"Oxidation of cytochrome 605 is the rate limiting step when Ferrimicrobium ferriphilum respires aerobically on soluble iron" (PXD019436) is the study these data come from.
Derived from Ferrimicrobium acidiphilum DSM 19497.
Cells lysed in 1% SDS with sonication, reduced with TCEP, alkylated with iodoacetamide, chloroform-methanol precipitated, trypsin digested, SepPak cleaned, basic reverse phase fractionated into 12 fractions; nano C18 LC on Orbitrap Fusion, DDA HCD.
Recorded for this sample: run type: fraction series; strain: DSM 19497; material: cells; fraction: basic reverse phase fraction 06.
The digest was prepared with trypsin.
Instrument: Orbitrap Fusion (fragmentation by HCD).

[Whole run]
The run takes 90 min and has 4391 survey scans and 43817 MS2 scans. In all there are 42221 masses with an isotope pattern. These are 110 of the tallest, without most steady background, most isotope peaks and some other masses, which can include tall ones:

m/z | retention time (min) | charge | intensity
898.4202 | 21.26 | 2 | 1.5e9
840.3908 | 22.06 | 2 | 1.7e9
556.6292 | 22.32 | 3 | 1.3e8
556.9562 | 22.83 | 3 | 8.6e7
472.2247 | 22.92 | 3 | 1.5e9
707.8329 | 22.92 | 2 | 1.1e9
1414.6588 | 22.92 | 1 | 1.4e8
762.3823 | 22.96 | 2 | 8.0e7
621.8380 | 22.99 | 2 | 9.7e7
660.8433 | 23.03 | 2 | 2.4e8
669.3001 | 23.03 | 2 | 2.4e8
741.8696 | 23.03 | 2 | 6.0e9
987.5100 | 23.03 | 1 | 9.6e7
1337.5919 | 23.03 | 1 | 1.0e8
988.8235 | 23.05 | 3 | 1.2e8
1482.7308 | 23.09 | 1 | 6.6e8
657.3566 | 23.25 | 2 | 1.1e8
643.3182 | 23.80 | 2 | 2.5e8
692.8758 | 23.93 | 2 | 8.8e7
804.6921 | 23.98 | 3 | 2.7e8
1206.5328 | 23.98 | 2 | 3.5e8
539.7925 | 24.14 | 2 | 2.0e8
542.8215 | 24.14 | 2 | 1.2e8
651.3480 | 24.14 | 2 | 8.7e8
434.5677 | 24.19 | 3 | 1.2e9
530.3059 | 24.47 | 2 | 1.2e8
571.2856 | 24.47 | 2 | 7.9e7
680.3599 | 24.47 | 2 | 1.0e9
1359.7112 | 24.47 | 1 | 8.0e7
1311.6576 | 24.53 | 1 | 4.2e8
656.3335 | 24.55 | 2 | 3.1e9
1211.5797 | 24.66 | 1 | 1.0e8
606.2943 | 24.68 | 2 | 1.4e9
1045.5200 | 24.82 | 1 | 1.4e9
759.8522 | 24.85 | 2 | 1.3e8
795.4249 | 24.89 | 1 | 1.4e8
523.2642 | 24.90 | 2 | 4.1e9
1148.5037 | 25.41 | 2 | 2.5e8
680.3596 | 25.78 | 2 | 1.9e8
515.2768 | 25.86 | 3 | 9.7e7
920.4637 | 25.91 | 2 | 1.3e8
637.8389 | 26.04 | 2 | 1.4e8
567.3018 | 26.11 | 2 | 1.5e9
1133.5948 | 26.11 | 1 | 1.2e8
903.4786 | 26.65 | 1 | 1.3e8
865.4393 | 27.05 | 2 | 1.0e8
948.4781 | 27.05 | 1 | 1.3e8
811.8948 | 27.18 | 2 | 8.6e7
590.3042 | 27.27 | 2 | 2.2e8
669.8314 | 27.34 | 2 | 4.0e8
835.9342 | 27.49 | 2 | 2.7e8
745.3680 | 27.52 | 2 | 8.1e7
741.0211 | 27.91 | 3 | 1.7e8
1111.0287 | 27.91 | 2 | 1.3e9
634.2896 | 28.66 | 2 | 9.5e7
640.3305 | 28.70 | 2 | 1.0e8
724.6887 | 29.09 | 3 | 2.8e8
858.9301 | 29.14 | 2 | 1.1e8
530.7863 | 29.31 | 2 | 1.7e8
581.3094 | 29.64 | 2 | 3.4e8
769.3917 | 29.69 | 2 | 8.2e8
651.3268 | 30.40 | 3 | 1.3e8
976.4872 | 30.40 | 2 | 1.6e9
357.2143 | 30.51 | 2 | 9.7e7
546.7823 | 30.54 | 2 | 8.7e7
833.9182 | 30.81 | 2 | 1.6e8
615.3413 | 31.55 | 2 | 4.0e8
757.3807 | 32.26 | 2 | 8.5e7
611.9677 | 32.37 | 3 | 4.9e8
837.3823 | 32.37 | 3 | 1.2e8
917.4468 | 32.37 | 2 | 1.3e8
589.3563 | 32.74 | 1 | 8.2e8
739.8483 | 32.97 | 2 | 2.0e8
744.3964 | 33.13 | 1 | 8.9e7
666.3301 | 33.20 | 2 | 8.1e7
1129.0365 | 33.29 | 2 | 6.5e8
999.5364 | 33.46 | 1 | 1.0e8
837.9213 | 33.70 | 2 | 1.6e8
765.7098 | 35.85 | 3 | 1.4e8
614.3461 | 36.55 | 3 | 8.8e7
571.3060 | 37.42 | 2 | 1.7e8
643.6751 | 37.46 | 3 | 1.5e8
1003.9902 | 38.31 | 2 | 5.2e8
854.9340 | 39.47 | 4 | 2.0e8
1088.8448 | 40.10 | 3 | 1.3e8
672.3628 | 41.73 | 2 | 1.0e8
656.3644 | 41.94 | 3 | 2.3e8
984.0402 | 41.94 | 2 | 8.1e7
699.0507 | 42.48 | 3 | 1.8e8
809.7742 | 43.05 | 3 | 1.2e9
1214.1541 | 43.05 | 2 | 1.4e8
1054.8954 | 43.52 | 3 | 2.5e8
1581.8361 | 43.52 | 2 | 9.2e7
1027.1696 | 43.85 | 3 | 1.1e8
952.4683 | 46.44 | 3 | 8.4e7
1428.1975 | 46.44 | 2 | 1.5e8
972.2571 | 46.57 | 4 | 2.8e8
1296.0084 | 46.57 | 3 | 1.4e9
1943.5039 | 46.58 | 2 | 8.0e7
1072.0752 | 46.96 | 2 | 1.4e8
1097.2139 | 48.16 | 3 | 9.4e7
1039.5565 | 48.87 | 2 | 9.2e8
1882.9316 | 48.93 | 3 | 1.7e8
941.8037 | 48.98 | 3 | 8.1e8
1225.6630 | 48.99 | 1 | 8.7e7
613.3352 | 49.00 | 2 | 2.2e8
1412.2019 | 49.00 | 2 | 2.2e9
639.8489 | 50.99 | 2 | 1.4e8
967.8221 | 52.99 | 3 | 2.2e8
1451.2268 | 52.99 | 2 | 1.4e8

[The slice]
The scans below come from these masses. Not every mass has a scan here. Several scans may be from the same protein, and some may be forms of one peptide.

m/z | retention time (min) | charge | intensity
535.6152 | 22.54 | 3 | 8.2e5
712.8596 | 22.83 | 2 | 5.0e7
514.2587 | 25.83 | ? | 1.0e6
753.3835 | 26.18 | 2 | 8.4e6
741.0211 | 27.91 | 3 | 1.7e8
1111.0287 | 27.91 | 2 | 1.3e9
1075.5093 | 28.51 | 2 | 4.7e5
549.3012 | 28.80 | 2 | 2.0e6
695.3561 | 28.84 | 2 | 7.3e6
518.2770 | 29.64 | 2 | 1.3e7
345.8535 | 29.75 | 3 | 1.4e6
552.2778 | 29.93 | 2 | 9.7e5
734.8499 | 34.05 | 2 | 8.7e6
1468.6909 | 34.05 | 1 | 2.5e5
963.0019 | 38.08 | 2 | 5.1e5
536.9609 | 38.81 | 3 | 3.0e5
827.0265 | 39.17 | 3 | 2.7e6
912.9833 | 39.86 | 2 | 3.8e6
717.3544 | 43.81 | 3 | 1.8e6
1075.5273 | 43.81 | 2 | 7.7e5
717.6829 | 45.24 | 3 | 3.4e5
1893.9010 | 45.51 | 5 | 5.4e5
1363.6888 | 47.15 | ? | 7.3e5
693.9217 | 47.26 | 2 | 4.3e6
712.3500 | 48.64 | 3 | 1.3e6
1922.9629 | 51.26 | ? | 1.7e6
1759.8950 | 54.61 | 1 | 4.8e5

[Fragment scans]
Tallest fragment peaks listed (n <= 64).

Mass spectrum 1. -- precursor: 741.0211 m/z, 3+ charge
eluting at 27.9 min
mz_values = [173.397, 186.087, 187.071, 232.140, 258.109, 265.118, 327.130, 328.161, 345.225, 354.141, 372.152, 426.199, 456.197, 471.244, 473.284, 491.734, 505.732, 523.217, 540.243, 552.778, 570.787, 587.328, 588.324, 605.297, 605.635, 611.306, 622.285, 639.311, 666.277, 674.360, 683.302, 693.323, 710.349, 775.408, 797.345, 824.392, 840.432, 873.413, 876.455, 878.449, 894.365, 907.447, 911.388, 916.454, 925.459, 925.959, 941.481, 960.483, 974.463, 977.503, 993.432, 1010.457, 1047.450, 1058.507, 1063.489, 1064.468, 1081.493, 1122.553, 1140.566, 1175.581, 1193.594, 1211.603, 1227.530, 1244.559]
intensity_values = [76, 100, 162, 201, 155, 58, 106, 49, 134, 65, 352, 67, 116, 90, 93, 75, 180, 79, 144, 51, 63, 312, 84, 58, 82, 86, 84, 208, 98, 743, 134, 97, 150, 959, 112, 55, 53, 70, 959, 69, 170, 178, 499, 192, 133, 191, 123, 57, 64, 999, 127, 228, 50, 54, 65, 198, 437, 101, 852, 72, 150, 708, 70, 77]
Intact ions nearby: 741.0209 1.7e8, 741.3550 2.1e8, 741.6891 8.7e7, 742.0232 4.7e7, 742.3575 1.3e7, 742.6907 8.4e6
Peak assignments:
186.09: AN internal
187.07: b2
232.14: y2
258.11: b3
265.12: YT internal
327.13: NPD internal
328.16: VNN internal
345.23: y3
354.14: b4-H2O
372.15: b4
426.20: NPDV internal
473.28: y4
540.24: PDVNN internal
570.79: y10^2
587.33: y5
639.31: PDVNNV internal
666.28: b7-NH3
674.36: y6
683.30: b7
775.41: y7
797.35: b8
876.46: y8
894.37: b9-NH3
911.39: b9
916.45: y17-H2O^2
925.46: y17^2
925.96: y17^2 13C
960.48: y9-NH3
977.50: y9
993.43: b10-NH3
1010.46: b10
1063.49: b11-H2O
1064.47: b11-NH3
1081.49: b11
1122.55: y10-H2O
1140.57: y10
1193.59: y11-H2O
1211.60: y11
1227.53: b12-NH3
1244.56: b12
Proposed sequence: ADANPDVNNVAYTTTSNQLGR
Estimated confidence: 0.99
Protein: cytochrome-c oxidase (ctaC2, A0A0D8FR91)

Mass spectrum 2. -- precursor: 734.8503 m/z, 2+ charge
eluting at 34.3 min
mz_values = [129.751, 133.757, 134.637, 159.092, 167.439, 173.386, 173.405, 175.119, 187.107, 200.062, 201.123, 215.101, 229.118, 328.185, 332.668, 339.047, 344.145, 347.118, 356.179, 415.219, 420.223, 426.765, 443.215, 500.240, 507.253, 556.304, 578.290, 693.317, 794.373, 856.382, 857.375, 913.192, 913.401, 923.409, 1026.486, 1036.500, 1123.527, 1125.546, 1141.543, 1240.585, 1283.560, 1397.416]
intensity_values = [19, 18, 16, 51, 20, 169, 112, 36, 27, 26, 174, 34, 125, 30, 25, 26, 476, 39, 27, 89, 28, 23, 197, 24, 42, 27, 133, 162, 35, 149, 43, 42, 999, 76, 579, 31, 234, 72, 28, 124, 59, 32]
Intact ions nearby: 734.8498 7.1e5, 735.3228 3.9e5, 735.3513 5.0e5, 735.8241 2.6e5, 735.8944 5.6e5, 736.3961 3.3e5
Peak assignments:
175.12: y1
187.11: DV-CO internal
201.12: a2
215.10: DV internal
229.12: b2
328.19: IDV internal
344.15: b3
415.22: a4
420.22: y4
443.22: b4
507.25: y5
556.30: b5
578.29: y6
693.32: y7
856.38: y8
913.40: y9
1026.49: y10
1125.55: y11
1240.59: y12
Proposed sequence: DIDVLGYDASSSAR
Estimated confidence: 0.99
Protein: 6-phosphogluconate dehydrogenase, NADP(+)-dependent, decarboxylating (gndA, A0A0D8FRN7)

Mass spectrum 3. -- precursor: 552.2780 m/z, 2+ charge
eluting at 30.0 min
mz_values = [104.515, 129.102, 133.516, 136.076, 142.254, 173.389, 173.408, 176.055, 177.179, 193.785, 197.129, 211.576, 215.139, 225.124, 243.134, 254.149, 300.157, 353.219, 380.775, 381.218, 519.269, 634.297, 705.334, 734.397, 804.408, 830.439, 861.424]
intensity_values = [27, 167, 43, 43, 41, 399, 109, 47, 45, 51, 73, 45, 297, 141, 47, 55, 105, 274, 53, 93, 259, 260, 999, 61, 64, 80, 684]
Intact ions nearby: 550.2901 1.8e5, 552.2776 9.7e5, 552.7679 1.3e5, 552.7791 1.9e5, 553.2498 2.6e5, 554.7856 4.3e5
Peak assignments:
197.13: y2-H2O
215.14: y2
225.12: b2-H2O
243.13: b2
300.16: b3
804.41: y7
861.42: y8
Proposed sequence: LEGRNFGDVP
Estimated confidence: 0.40
Protein: Inositol-3-phosphate synthase (ino1, A0A0D8FT57), if the peptide is right

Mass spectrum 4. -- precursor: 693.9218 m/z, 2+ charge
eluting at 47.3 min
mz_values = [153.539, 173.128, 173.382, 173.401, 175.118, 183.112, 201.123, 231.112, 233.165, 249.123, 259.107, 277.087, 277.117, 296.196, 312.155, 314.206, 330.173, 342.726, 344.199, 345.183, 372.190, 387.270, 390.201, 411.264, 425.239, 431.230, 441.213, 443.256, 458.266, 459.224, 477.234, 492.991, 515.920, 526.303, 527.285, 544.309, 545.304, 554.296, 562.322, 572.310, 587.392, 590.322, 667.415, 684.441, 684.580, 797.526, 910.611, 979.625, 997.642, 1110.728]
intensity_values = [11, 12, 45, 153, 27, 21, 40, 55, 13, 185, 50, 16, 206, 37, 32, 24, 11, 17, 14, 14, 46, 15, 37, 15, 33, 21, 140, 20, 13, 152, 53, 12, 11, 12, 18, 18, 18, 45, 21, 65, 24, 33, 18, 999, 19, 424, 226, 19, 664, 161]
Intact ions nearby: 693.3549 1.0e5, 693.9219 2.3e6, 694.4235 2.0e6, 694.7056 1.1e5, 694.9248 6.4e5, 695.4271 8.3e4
Peak assignments:
173.13: IS-CO internal
175.12: y1
183.11: IS-H2O internal
201.12: IS internal
249.12: a2
259.11: b2-H2O
277.12: b2
296.20: ISL-H2O internal
314.21: ISL internal
342.73: y6^2
372.19: b3-H2O
387.27: y3
390.20: b3
459.22: b4-H2O
477.23: b4
562.32: a5
572.31: b5-H2O
587.39: y5
590.32: b5
667.42: y6-NH3
684.44: y6
797.53: y7
910.61: y8
979.63: y9-H2O
997.64: y9
1110.73: y10
Proposed sequence: EFISLLPSILVR
Estimated confidence: 0.99
Protein: LL-diaminopimelate aminotransferase (dapL, A0A0D8FVU1)

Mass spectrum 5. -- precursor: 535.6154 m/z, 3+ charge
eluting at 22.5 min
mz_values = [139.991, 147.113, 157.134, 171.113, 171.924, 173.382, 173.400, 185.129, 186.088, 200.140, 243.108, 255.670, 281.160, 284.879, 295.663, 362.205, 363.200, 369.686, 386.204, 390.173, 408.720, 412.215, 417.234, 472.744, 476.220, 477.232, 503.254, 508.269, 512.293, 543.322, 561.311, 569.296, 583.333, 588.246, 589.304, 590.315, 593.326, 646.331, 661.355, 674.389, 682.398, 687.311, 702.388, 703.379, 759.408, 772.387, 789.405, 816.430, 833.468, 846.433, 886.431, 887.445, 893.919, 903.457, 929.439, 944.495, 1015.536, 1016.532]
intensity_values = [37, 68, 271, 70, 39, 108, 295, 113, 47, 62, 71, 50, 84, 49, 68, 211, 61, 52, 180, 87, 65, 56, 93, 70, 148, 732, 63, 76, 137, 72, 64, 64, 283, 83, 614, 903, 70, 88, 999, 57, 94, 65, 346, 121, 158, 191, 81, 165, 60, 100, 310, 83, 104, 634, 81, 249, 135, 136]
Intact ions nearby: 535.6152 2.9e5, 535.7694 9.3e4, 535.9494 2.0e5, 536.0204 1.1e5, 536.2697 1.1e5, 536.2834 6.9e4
Peak assignments:
147.11: y1
157.13: AI-CO internal
171.11: LG internal
185.13: AI internal
186.09: GQ internal
200.14: b2
243.11: GGQ internal
295.66: y5^2
362.21: y3
386.20: y7-H2O^2
390.17: EM(ox)I internal
408.72: b8^2
472.74: b9^2
476.22: b4
477.23: y4
503.25: EM(ox)IL internal
508.27: b10^2
561.31: a5
589.30: b5
590.32: y5
661.36: y6
674.39: a6
702.39: b6
759.41: b7
772.39: y7-NH3
789.41: y7
816.43: b8
846.43: y8
886.43: y9-NH3
903.46: y9
944.50: b9
1015.54: b10
1016.53: y10
Proposed sequence: AKEM(ox)ILGGQAIDSQK
Estimated confidence: 0.99
Protein: enoyl-CoA hydratase (echA82, A0A0D8FW71)

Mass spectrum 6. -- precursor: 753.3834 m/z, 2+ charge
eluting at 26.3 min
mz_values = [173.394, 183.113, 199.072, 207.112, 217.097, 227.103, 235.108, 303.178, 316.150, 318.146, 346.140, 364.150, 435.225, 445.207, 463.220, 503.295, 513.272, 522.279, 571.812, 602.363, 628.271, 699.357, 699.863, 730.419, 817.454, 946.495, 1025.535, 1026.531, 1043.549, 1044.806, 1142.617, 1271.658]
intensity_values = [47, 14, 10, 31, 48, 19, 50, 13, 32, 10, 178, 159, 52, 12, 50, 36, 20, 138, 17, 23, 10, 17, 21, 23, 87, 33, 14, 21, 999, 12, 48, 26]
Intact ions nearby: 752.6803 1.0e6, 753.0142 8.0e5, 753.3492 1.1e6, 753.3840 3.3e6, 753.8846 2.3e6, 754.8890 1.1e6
Peak assignments:
207.11: a2
217.10: b2-H2O
227.10: PE internal
235.11: b2
303.18: y2
316.15: SEV internal
346.14: b3-H2O
364.15: b3
435.23: a4
445.21: b4-H2O
463.22: b4
503.30: y4
513.27: y9-H2O^2
522.28: y9^2
571.81: y10^2
602.36: y5
730.42: y6
817.45: y7
946.50: y8
1025.54: y9-H2O
1026.53: y9-NH3
1043.55: y9
1142.62: y10
1271.66: y11
Proposed sequence: FSEVPESQVTVQR
Estimated confidence: 0.99
Protein: Inositol-3-phosphate synthase (ino1, A0A0D8FT57)

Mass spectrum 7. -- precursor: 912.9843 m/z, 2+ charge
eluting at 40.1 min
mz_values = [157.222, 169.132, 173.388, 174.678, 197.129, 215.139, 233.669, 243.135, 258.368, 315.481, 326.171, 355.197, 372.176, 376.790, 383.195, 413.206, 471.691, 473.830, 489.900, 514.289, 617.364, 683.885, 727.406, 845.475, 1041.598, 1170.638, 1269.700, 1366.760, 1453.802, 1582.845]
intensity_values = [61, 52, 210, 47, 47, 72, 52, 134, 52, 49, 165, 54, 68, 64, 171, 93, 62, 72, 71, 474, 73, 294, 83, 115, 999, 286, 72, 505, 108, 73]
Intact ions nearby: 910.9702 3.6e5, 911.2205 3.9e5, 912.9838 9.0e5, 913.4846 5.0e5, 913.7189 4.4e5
Peak assignments:
169.13: PV-CO internal
197.13: PV internal
215.14: a2
243.14: b2
326.17: PVE internal
372.18: b3
413.21: ESPV internal
617.36: y5
683.89: y12^2
727.41: y13^2
845.48: y7
1041.60: y9
1170.64: y10
1269.70: y11
1366.76: y12
1453.80: y13
1582.85: y14
Proposed sequence: IEESPVEPVDIVETLR
Estimated confidence: 0.99
Protein: Inositol-3-phosphate synthase (ino1, A0A0D8FT57)

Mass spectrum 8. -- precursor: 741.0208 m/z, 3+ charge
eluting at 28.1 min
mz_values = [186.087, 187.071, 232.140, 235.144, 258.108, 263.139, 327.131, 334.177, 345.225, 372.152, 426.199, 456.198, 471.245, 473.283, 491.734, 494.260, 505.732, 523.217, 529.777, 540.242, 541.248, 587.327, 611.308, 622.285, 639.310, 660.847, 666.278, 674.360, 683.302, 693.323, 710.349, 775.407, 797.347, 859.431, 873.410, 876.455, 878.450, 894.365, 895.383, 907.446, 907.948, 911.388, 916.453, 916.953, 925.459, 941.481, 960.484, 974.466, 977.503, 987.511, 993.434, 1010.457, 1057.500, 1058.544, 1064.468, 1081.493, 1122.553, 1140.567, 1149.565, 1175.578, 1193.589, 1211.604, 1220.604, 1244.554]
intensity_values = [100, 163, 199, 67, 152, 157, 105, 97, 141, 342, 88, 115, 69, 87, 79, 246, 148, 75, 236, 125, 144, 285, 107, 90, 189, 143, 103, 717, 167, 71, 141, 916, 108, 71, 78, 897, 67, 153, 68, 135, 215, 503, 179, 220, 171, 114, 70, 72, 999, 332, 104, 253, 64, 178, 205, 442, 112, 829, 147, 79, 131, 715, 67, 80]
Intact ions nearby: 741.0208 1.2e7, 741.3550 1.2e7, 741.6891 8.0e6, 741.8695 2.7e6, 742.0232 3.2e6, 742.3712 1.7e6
The same precursor as scan 1 and at about the same time. Shared peaks include that scan's y5, y6, y7, y8, y9, y10, y11 and y17^2.
Peak assignments:
186.09: AN internal
187.07: b2
232.14: y2
258.11: b3
327.13: NPD internal
334.18: VAY internal
345.23: y3
372.15: b4
426.20: NPDV internal
473.28: y4
540.24: PDVNN internal
587.33: y5
639.31: PDVNNV internal
666.28: b7-NH3
674.36: y6
683.30: b7
775.41: y7
797.35: b8
859.43: y8-NH3
876.46: y8
894.37: b9-NH3
911.39: b9
916.45: y17-H2O^2
916.95: y17-NH3^2
925.46: y17^2
960.48: y9-NH3
977.50: y9
993.43: b10-NH3
1010.46: b10
1064.47: b11-NH3
1081.49: b11
1122.55: y10-H2O
1140.57: y10
1193.59: y11-H2O
1211.60: y11
1244.55: b12
Proposed sequence: ADANPDVNNVAYTTTSNQLGR
Estimated confidence: 0.99
Protein: cytochrome-c oxidase (ctaC2, A0A0D8FR91)

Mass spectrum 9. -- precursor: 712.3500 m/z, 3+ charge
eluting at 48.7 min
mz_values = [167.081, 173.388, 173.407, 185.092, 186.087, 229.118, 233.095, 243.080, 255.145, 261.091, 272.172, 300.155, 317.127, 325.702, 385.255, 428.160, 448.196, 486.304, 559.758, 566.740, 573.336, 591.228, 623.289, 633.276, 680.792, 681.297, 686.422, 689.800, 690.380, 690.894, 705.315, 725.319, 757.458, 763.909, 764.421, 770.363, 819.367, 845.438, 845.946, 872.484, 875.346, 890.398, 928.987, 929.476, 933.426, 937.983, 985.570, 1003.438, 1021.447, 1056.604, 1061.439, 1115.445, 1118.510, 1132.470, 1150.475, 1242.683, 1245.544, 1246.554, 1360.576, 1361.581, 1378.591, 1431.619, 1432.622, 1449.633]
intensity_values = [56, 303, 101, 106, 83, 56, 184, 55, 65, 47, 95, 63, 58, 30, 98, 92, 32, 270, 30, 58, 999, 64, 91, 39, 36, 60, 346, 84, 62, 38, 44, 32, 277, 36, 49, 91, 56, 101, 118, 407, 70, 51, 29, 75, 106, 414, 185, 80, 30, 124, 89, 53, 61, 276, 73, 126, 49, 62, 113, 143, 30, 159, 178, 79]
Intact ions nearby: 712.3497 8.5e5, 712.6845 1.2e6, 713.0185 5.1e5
Peak assignments:
186.09: GQ internal
229.12: LN(deam) internal
233.10: a2
243.08: b2-H2O
255.15: y2-NH3
261.09: b2
272.17: y2
300.16: ALN(deam) internal
317.13: MGQ internal
385.26: y3
428.16: b4-H2O
448.20: YFH internal
486.30: y4
566.74: b9-H2O^2
573.34: y5
591.23: b5-H2O
680.79: b11-H2O^2
686.42: y6
689.80: b11^2
690.38: y12^2
725.32: b12^2
757.46: y7
763.91: y13^2
845.44: y14^2
845.95: y14^2 13C
872.48: y8
875.35: b7-H2O
928.99: y16-H2O^2
929.48: y16-NH3^2
937.98: y16^2
985.57: y9
1056.60: y10
1061.44: b8-H2O
1132.47: b9-H2O
1150.48: b9
1242.68: y11
1245.54: b10-H2O
1246.55: b10-H2O 13C
1360.58: b11-H2O
1361.58: b11-H2O 13C
1378.59: b11
1431.62: b12-H2O
1432.62: b12-H2O 13C
1449.63: b12
Proposed sequence: EMGQYFHWALN(deam)ALSTLPR
Estimated confidence: 0.99
Protein: enoyl-CoA hydratase (echA82, A0A0D8FW71)

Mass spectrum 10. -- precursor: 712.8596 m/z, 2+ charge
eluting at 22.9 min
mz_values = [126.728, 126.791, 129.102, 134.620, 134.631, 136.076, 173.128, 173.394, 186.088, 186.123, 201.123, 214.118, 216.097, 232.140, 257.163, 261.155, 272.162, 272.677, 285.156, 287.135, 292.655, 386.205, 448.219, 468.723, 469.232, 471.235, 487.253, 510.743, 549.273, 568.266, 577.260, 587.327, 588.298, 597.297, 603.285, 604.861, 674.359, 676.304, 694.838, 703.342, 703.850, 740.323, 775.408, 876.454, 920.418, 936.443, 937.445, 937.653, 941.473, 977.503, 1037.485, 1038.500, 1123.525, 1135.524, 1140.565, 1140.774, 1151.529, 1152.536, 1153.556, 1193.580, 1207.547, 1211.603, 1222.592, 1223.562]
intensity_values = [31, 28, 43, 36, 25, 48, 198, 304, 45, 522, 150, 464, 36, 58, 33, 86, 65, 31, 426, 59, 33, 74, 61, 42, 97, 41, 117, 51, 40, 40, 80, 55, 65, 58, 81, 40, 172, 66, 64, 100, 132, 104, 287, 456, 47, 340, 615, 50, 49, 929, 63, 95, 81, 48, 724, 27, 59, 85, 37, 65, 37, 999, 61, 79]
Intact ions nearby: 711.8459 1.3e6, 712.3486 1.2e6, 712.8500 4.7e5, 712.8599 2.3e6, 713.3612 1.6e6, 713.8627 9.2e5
Compared with scan 8, the neutral mass is about 796.34 Da lighter. Shared peaks include scan 8's y2, y5, y6, y7, y8, y9, y10 and y11. Moved by the same mass: scan 8's b10 to 214.12 (b2 here), b11 to 285.16 (b3 here), b12 to 448.22 (b4 here).
Peak assignments:
136.08: Y immonium
186.12: a2
214.12: b2
232.14: y2
257.16: a3
285.16: b3
448.22: b4
549.27: b5
587.33: y5
597.30: y11-H2O^2
674.36: y6
703.85: precursor-H2O^2
775.41: y7
876.45: y8
977.50: y9
1140.57: y10
1193.58: b11
1211.60: y11
Proposed sequence: NVAYTTTSNQLGR
Estimated confidence: 0.99
Protein: cytochrome-c oxidase (ctaC2, A0A0D8FR91)

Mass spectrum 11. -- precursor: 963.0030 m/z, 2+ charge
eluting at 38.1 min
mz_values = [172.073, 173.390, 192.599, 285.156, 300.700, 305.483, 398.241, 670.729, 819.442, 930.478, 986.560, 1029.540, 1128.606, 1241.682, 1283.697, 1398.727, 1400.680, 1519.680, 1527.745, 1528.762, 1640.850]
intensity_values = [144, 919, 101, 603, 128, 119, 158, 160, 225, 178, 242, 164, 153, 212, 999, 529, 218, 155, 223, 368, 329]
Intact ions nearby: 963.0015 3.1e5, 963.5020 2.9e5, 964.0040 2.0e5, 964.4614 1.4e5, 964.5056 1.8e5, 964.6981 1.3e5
Peak assignments:
172.07: b2
285.16: b3
398.24: b4
986.56: y10
1283.70: y13
1398.73: y14
1640.85: y16
Proposed sequence: NGILEDPAESELIAAGAVR
Estimated confidence: 0.90
Protein: Glycerol kinase (glpK1, A0A0D8FUZ7)

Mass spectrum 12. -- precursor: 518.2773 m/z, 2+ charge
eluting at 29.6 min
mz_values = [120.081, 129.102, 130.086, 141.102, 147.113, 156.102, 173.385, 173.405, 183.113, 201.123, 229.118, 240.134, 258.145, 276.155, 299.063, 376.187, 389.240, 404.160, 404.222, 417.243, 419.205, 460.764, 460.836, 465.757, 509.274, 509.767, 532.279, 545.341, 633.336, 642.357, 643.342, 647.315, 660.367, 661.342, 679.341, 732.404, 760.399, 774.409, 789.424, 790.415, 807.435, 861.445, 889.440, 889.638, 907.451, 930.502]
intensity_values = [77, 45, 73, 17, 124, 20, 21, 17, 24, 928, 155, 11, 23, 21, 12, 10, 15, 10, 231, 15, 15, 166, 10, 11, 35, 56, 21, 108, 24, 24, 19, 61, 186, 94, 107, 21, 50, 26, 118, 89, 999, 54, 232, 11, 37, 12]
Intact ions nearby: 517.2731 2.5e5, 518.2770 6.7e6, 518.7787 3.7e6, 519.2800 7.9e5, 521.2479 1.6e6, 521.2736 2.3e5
Peak assignments:
120.08: F immonium
129.10: y1-H2O
130.09: y1-NH3
147.11: y1
201.12: a2
229.12: b2
258.15: y2-H2O
276.16: y2
376.19: b3
389.24: y3
404.22: y6^2
419.21: FDR internal
460.76: y7^2
509.27: precursor-H2O^2
509.77: precursor-NH3^2
545.34: y4
642.36: y5-H2O
643.34: y5-NH3
647.32: b5
660.37: y5
732.40: a6
760.40: b6
789.42: y6-H2O
790.42: y6-NH3
807.44: y6
861.45: a7
889.44: b7
Proposed sequence: DIFDRLEK
Estimated confidence: 0.99
Protein: 6-phosphogluconate dehydrogenase, NADP(+)-dependent, decarboxylating (gndA, A0A0D8FRN7)

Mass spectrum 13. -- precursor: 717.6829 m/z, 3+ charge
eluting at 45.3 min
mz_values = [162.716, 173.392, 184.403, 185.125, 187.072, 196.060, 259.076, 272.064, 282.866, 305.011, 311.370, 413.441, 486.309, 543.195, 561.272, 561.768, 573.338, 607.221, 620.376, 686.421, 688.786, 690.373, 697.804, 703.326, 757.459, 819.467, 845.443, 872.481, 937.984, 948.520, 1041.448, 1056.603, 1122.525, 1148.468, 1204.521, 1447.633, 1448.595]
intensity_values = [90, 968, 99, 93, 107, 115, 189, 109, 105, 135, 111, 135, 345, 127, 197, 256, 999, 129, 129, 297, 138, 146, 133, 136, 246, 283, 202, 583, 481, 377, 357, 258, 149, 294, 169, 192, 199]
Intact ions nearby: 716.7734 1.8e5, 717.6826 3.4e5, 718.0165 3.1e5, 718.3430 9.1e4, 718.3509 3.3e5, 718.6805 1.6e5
Against scan 9, the neutral mass is about 16.00 Da heavier. The peaks in common include that scan's y5, y6, y7, y8, y10, y12^2, y14^2 and y16^2. Shifted by that mass, divided by the ion's charge: scan 9's b11^2 to 697.80.
Peak assignments:
187.07: N(deam)A internal
259.08: b2-H2O
486.31: y4
573.34: y5
607.22: b5-H2O
686.42: y6
688.79: b11-H2O^2
690.37: y12^2
697.80: b11^2
757.46: y7
845.44: y14^2
872.48: y8
937.98: y16^2
1056.60: y10
1148.47: b9-H2O
1447.63: b12-H2O
1448.60: b12-NH3
Proposed sequence: EM(ox)GQYFHWALN(deam)ALSTLPR
Estimated confidence: 0.99
Protein: enoyl-CoA hydratase (echA82, A0A0D8FW71)

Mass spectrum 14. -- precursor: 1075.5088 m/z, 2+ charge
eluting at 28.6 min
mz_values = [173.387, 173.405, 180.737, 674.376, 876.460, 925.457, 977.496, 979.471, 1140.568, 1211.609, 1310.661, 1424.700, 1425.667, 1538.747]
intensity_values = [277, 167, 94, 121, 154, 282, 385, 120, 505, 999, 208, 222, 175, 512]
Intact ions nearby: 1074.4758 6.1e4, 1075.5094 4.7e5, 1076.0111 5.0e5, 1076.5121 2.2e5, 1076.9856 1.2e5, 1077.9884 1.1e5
Compared with scan 8, this peptide measures about 71.04 Da lighter. The peaks in common include scan 8's y8, y9, y10, y11 and y17^2.
Peak assignments:
876.46: y8
925.46: y17^2
977.50: y9
1140.57: y10
1211.61: y11
1310.66: y12
1424.70: y13
1538.75: y14
Proposed sequence: DANPDVNNVAYTTTSNQLGR
Estimated confidence: 0.90
Protein: cytochrome-c oxidase (ctaC2, A0A0D8FR91)

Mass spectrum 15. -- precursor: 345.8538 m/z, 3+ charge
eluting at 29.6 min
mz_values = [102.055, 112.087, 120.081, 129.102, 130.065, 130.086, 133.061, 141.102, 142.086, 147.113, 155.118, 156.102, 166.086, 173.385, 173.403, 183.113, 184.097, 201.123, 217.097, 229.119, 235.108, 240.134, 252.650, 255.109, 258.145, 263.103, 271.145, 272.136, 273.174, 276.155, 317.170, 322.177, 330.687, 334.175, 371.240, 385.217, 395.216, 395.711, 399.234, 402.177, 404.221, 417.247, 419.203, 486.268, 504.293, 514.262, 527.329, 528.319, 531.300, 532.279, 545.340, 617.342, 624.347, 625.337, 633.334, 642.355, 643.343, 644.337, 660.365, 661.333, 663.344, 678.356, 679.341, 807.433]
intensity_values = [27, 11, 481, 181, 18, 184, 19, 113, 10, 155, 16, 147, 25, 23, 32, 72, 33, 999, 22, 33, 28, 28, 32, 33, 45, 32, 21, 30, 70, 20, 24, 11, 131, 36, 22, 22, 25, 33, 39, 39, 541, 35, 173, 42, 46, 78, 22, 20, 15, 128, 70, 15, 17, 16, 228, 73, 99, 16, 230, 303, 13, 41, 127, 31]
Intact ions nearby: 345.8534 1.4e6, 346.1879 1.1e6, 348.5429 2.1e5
Same neutral mass as scan 12, at another charge and at about the same time. Shared peaks include that scan's b2, y1, y2, y4, y5, y6 and y6^2.
Peak assignments:
102.06: E immonium
112.09: R-NH3 immonium
120.08: F immonium
129.10: y1-H2O
130.09: y1-NH3
147.11: y1
201.12: a2
229.12: b2
235.11: FD-CO internal
258.15: y2-H2O
263.10: FD internal
272.14: DR internal
273.17: y4^2
276.16: y2
322.18: y5-NH3^2
330.69: y5^2
385.22: DRL internal
395.22: y6-H2O^2
395.71: y6-NH3^2
399.23: RLE internal
404.22: y6^2
419.20: FDR internal
514.26: DRLE internal
527.33: y4-H2O
528.32: y4-NH3
545.34: y4
642.36: y5-H2O
643.34: y5-NH3
660.37: y5
807.43: y6
Proposed sequence: DIFDRLEK
Estimated confidence: 0.99
Protein: 6-phosphogluconate dehydrogenase, NADP(+)-dependent, decarboxylating (gndA, A0A0D8FRN7)

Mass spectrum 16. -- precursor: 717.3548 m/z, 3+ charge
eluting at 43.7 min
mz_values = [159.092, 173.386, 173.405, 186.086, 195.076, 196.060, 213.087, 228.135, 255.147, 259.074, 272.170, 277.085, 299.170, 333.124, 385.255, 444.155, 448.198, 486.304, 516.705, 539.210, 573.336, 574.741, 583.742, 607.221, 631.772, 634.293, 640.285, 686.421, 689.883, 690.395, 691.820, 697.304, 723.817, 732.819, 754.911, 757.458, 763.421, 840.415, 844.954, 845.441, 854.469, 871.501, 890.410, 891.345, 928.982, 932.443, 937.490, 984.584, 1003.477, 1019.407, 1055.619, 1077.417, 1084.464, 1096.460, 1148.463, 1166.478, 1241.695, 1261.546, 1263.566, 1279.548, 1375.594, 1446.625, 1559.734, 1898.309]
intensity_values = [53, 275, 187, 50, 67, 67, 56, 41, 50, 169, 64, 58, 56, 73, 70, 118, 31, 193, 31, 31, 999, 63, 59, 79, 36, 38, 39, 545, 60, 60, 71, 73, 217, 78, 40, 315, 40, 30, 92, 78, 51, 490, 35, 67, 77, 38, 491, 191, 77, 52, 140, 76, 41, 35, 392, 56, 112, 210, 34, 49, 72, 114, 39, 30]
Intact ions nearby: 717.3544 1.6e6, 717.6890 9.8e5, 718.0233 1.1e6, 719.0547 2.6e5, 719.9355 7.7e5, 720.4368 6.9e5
Compared with scan 13, the neutral mass is about 0.98 Da lighter. Recurring here: scan 13's y4, y5, y6 and y7. Moved by the same mass, divided by the ion's charge: scan 13's b11^2 to 697.30, y8 to 871.50, y10 to 1055.62, y12^2 to 689.88, y14^2 to 844.95.
Peak assignments:
159.09: W immonium
186.09: GQ internal
213.09: b2-CH4SO
228.14: LN internal
255.15: y2-NH3
259.07: b2-H2O
272.17: y2
277.09: b2
299.17: ALN internal
333.12: M(ox)GQ internal
385.26: y3
444.16: b4-H2O
448.20: YFH internal
486.30: y4
539.21: b8-H2O^2
573.34: y5
574.74: b9-H2O^2
583.74: b9^2
607.22: b5-H2O
631.77: b10-NH3^2
640.29: b10^2
686.42: y6
689.88: y12^2
697.30: b11^2
723.82: b12-H2O^2
732.82: b12^2
754.91: y13-NH3^2
757.46: y7
763.42: y13^2
844.95: y14^2
854.47: y8-NH3
871.50: y8
891.35: b7-H2O
928.98: y16-NH3^2
937.49: y16^2
984.58: y9
1055.62: y10
1077.42: b8-H2O
1148.46: b9-H2O
1166.48: b9
1241.70: y11
1261.55: b10-H2O
1279.55: b10
1375.59: b11-H2O
1446.63: b12-H2O
1559.73: b13-H2O
Proposed sequence: EM(ox)GQYFHWALNALSTLPR
Estimated confidence: 0.99
Protein: enoyl-CoA hydratase (echA82, A0A0D8FW71)

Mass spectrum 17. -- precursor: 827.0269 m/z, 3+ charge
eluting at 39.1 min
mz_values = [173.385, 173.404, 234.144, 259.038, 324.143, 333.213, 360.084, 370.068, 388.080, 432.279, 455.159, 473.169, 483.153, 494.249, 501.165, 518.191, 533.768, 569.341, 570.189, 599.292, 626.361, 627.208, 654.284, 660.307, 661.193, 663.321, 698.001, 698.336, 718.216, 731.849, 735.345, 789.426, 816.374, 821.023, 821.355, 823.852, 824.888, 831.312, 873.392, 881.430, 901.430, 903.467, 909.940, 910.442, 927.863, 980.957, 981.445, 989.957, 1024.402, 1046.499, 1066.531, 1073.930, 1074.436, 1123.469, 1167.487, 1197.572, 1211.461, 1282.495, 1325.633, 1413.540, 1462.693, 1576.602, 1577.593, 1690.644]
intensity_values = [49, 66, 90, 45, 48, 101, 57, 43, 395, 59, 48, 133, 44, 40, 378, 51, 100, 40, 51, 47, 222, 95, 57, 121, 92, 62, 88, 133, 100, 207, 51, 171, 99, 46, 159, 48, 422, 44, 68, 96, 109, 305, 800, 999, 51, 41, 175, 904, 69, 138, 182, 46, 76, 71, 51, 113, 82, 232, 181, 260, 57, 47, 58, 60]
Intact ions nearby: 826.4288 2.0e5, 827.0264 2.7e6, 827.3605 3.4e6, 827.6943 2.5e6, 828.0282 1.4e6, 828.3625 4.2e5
Peak assignments:
234.14: y2
259.04: b2
324.14: WH internal
333.21: y3
360.08: a3
370.07: b3-H2O
388.08: b3
432.28: y4
473.17: a4
483.15: b4-H2O
494.25: GIWH internal
501.17: b4
518.19: DELC(cam) internal
533.77: y9^2
569.34: y5
599.29: y10^2
626.36: y6
661.19: b5
663.32: y12^2
698.00: y18^3
698.34: y18^3 13C
718.22: b6
731.85: y13^2
789.43: y7
816.37: y14-NH3^2
821.02: precursor-H2O^3
821.36: precursor-NH3^3
824.89: y14^2
881.43: y15^2
901.43: y16-NH3^2
903.47: y8
909.94: y16^2
910.44: y16^2 13C
980.96: y17-H2O^2
981.45: y17-NH3^2
989.96: y17^2
1024.40: b17^2
1046.50: y18^2
1066.53: y9
1073.93: b18^2
1074.44: b18^2 13C
1123.47: b19^2
1197.57: y10
1211.46: b10
1282.50: b11
1325.63: y12
1413.54: b12
1462.69: y13
1576.60: b13
1577.59: b13 13C
1690.64: b14
Proposed sequence: C(pyrocam)DELC(cam)GIWHGAMYNYGHVVSK
Estimated confidence: 0.75
Protein: cytochrome-c oxidase (ctaC2, A0A0D8FR91), if the peptide is right

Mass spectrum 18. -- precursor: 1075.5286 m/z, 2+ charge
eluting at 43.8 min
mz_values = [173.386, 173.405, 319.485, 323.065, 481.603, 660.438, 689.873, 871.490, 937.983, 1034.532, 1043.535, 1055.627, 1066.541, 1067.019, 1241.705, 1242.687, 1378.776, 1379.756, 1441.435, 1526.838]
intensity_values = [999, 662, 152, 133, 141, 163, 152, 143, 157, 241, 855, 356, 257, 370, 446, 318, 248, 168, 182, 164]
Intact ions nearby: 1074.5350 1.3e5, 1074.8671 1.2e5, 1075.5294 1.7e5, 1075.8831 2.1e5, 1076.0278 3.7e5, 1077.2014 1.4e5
The same neutral mass as scan 16, in a different charge state and at about the same time. The peaks in common include scan 16's y8, y10, y11 and y12^2.
Peak assignments:
689.87: y12^2
871.49: y8
1043.54: precursor-CH4SO^2
1055.63: y10
1066.54: precursor-H2O^2
1067.02: precursor-NH3^2
1241.71: y11
1378.78: y12
Proposed sequence: EM(ox)GQYFHWALNALSTLPR
Estimated confidence: 0.60
Protein: enoyl-CoA hydratase (echA82, A0A0D8FW71), if the peptide is right

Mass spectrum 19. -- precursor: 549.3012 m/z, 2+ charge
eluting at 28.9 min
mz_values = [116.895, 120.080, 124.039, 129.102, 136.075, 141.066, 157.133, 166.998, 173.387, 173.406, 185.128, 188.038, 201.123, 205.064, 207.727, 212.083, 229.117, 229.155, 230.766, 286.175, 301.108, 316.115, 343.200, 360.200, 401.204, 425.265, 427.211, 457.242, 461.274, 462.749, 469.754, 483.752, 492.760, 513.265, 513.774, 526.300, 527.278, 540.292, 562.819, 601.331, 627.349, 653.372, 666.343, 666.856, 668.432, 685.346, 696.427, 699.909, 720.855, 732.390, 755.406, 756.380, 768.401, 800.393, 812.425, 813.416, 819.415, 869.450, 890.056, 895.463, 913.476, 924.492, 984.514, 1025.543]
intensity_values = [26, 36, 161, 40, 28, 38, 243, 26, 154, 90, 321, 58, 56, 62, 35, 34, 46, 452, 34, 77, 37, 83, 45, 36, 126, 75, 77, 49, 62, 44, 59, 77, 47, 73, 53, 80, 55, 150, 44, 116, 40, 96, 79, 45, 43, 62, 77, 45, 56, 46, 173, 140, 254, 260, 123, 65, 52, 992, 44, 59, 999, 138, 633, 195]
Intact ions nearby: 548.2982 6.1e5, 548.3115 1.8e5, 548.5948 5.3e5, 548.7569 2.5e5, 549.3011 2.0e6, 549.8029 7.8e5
Peak assignments:
157.13: a2
185.13: b2
201.12: LD-CO internal
229.12: LD internal
229.16: y2
286.18: y3
343.20: y4
457.24: y9^2
483.75: b10^2
492.76: y10^2
540.29: precursor-H2O^2
755.41: b7
800.39: y8
812.43: b8
869.45: b9
895.46: y9-H2O
913.48: y9
984.51: y10
Proposed sequence: IALDRGEGGPL
Estimated confidence: 0.99
Protein: Inositol-3-phosphate synthase (ino1, A0A0D8FT57)

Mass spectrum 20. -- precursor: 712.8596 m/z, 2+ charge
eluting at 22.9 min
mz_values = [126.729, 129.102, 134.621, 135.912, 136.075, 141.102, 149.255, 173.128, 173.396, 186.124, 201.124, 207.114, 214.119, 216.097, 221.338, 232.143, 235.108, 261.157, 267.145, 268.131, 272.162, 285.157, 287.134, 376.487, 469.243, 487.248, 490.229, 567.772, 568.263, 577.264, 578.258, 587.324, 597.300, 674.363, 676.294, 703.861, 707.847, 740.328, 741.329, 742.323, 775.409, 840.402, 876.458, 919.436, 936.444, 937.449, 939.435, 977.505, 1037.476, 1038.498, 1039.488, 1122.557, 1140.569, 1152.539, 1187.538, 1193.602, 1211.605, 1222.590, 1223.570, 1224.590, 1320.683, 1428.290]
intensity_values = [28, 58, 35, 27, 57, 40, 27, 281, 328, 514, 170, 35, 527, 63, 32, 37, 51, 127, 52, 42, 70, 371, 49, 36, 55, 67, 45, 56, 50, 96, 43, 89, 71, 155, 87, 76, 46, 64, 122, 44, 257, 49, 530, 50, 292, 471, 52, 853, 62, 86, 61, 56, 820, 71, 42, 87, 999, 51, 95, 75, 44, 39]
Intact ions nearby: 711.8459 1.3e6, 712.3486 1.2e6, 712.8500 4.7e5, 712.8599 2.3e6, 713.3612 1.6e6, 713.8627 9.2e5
The same precursor as scan 10 and at about the same time. Recurring here: scan 10's y2, y5, y6, y7, y8, y9, y10 and y11.
Peak assignments:
136.08: Y immonium
186.12: a2
207.11: AY-CO internal
214.12: b2
232.14: y2
235.11: AY internal
267.15: b3-H2O
268.13: b3-NH3
285.16: b3
587.32: y5
597.30: y11-H2O^2
674.36: y6
703.86: precursor-H2O^2
775.41: y7
876.46: y8
977.51: y9
1122.56: y10-H2O
1140.57: y10
1211.61: y11
Proposed sequence: NVAYTTTSNQLGR
Estimated confidence: 0.99
Protein: cytochrome-c oxidase (ctaC2, A0A0D8FR91)

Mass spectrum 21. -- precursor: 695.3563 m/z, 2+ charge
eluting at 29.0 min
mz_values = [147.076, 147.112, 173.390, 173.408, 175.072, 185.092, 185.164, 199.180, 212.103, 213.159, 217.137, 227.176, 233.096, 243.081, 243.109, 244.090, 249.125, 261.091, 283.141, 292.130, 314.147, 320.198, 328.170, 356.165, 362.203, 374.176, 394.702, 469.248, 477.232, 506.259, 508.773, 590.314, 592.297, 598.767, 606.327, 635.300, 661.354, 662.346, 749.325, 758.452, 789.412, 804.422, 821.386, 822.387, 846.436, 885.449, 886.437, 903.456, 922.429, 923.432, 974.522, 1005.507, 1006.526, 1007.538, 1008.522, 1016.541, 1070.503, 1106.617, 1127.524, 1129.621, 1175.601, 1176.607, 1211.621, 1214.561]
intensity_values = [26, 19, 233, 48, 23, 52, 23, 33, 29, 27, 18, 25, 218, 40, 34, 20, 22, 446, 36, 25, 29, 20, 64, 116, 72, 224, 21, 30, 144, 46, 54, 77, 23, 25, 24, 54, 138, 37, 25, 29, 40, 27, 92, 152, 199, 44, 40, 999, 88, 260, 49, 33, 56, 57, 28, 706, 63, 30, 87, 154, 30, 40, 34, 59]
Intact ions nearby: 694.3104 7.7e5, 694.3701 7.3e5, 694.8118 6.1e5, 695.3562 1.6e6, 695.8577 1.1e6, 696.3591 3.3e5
Compared with scan 5, the neutral mass is about 215.13 Da lighter. The peaks in common include that scan's y3, y4, y5, y6, y7, y8, y9 and y10. Shifted by that mass: that scan's b4 to 261.09 (b2 here), b5 to 374.18 (b3 here).
Peak assignments:
147.11: y1
199.18: IL-CO internal
227.18: IL internal
233.10: a2
243.08: b2-H2O
243.11: GGQ internal
261.09: b2
314.15: GGQA internal
356.17: b3-H2O
362.20: y3
374.18: b3
469.25: b4-H2O
477.23: y4
508.77: y10^2
590.31: y5
661.35: y6
789.41: y7
846.44: y8
885.45: y9-H2O
886.44: y9-NH3
903.46: y9
1016.54: y10
1129.62: y11
Proposed sequence: EMILGGQAIDSQK
Estimated confidence: 0.99
Protein: enoyl-CoA hydratase (echA82, A0A0D8FW71)
Further peaks fit a co-eluting peptide: SSSGFTWEETTR/2 at m/z 694.31, with b2 175.07, y4 506.26, y5 635.30, y6 821.39, y7 922.43

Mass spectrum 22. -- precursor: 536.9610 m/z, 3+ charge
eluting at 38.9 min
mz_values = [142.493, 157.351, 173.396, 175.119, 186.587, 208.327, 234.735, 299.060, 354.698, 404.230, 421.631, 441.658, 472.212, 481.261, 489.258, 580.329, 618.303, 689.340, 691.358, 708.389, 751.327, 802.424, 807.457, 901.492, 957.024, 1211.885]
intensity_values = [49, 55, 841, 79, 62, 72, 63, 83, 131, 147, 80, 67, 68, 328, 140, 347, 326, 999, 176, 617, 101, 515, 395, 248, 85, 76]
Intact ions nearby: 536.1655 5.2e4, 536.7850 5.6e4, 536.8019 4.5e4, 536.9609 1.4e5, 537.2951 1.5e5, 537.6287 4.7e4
Peak assignments:
175.12: y1
354.70: b6^2
404.23: b7^2
481.26: b4
489.26: y3
580.33: b5
618.30: y4
689.34: y5
691.36: b6-NH3
708.39: b6
802.42: y6
807.46: b7
901.49: y7
Proposed sequence: HMLVVQVIAQ(deam)QWR
Estimated confidence: 0.98
Protein: cytochrome-c oxidase (ctaC2, A0A0D8FR91)

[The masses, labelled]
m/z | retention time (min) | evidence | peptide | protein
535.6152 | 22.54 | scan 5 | AKEM(ox)ILGGQAIDSQK | echA82
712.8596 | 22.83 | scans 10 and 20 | NVAYTTTSNQLGR | ctaC2
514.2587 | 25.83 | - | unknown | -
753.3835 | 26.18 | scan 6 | FSEVPESQVTVQR | ino1
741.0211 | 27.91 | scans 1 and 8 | ADANPDVNNVAYTTTSNQLGR | ctaC2
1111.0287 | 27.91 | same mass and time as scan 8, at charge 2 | ADANPDVNNVAYTTTSNQLGR | ctaC2
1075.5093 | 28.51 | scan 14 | DANPDVNNVAYTTTSNQLGR | ctaC2
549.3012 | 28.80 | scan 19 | IALDRGEGGPL | ino1
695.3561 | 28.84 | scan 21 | EMILGGQAIDSQK | echA82
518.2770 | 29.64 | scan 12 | DIFDRLEK | gndA
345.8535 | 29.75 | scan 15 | DIFDRLEK | gndA
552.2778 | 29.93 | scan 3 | LEGRNFGDVP (only a guess) | ino1, if the peptide is right
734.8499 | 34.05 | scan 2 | DIDVLGYDASSSAR | gndA
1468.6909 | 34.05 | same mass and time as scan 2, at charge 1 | DIDVLGYDASSSAR | gndA
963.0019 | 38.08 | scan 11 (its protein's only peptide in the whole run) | NGILEDPAESELIAAGAVR | glpK1 (rests on one peptide)
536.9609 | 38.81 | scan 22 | HMLVVQVIAQ(deam)QWR | ctaC2
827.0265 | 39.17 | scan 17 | C(pyrocam)DELC(cam)GIWHGAMYNYGHVVSK (uncertain) | ctaC2, if the peptide is right
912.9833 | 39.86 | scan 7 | IEESPVEPVDIVETLR | ino1
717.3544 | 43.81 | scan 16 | EM(ox)GQYFHWALNALSTLPR | echA82
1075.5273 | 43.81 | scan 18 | EM(ox)GQYFHWALNALSTLPR (uncertain) | echA82, if the peptide is right
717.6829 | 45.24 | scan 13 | EM(ox)GQYFHWALN(deam)ALSTLPR | echA82
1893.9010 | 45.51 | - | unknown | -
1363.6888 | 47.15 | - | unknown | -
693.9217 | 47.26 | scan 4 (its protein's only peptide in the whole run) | EFISLLPSILVR | dapL (rests on one peptide)
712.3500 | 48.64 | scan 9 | EMGQYFHWALN(deam)ALSTLPR | echA82
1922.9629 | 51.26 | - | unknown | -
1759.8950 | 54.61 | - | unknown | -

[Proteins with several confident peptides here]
- Scans 1, 8, 10, 14, 20 and 22: 4 peptides of cytochrome-c oxidase (ctaC2, A0A0D8FR91). These scans cover residues 150-162 and 208-228 of its 305 residues. Scan 17 may belong here too.
- Scans 2, 12 and 15: 2 peptides of 6-phosphogluconate dehydrogenase, NADP(+)-dependent, decarboxylating (gndA, A0A0D8FRN7). These scans cover residues 23-36 and 139-146 of its 337 residues.
- Scans 5, 9, 13, 16 and 21: 3 peptides of enoyl-CoA hydratase (echA82, A0A0D8FW71). These scans cover residues 76-93 and 153-167 of its 257 residues. Scan 18 may belong here too.
- Scans 6, 7 and 19: 3 peptides of Inositol-3-phosphate synthase (ino1, A0A0D8FT57). These scans cover residues 81-93, 108-123 and 315-325 of its 357 residues. Scan 3 may belong here too.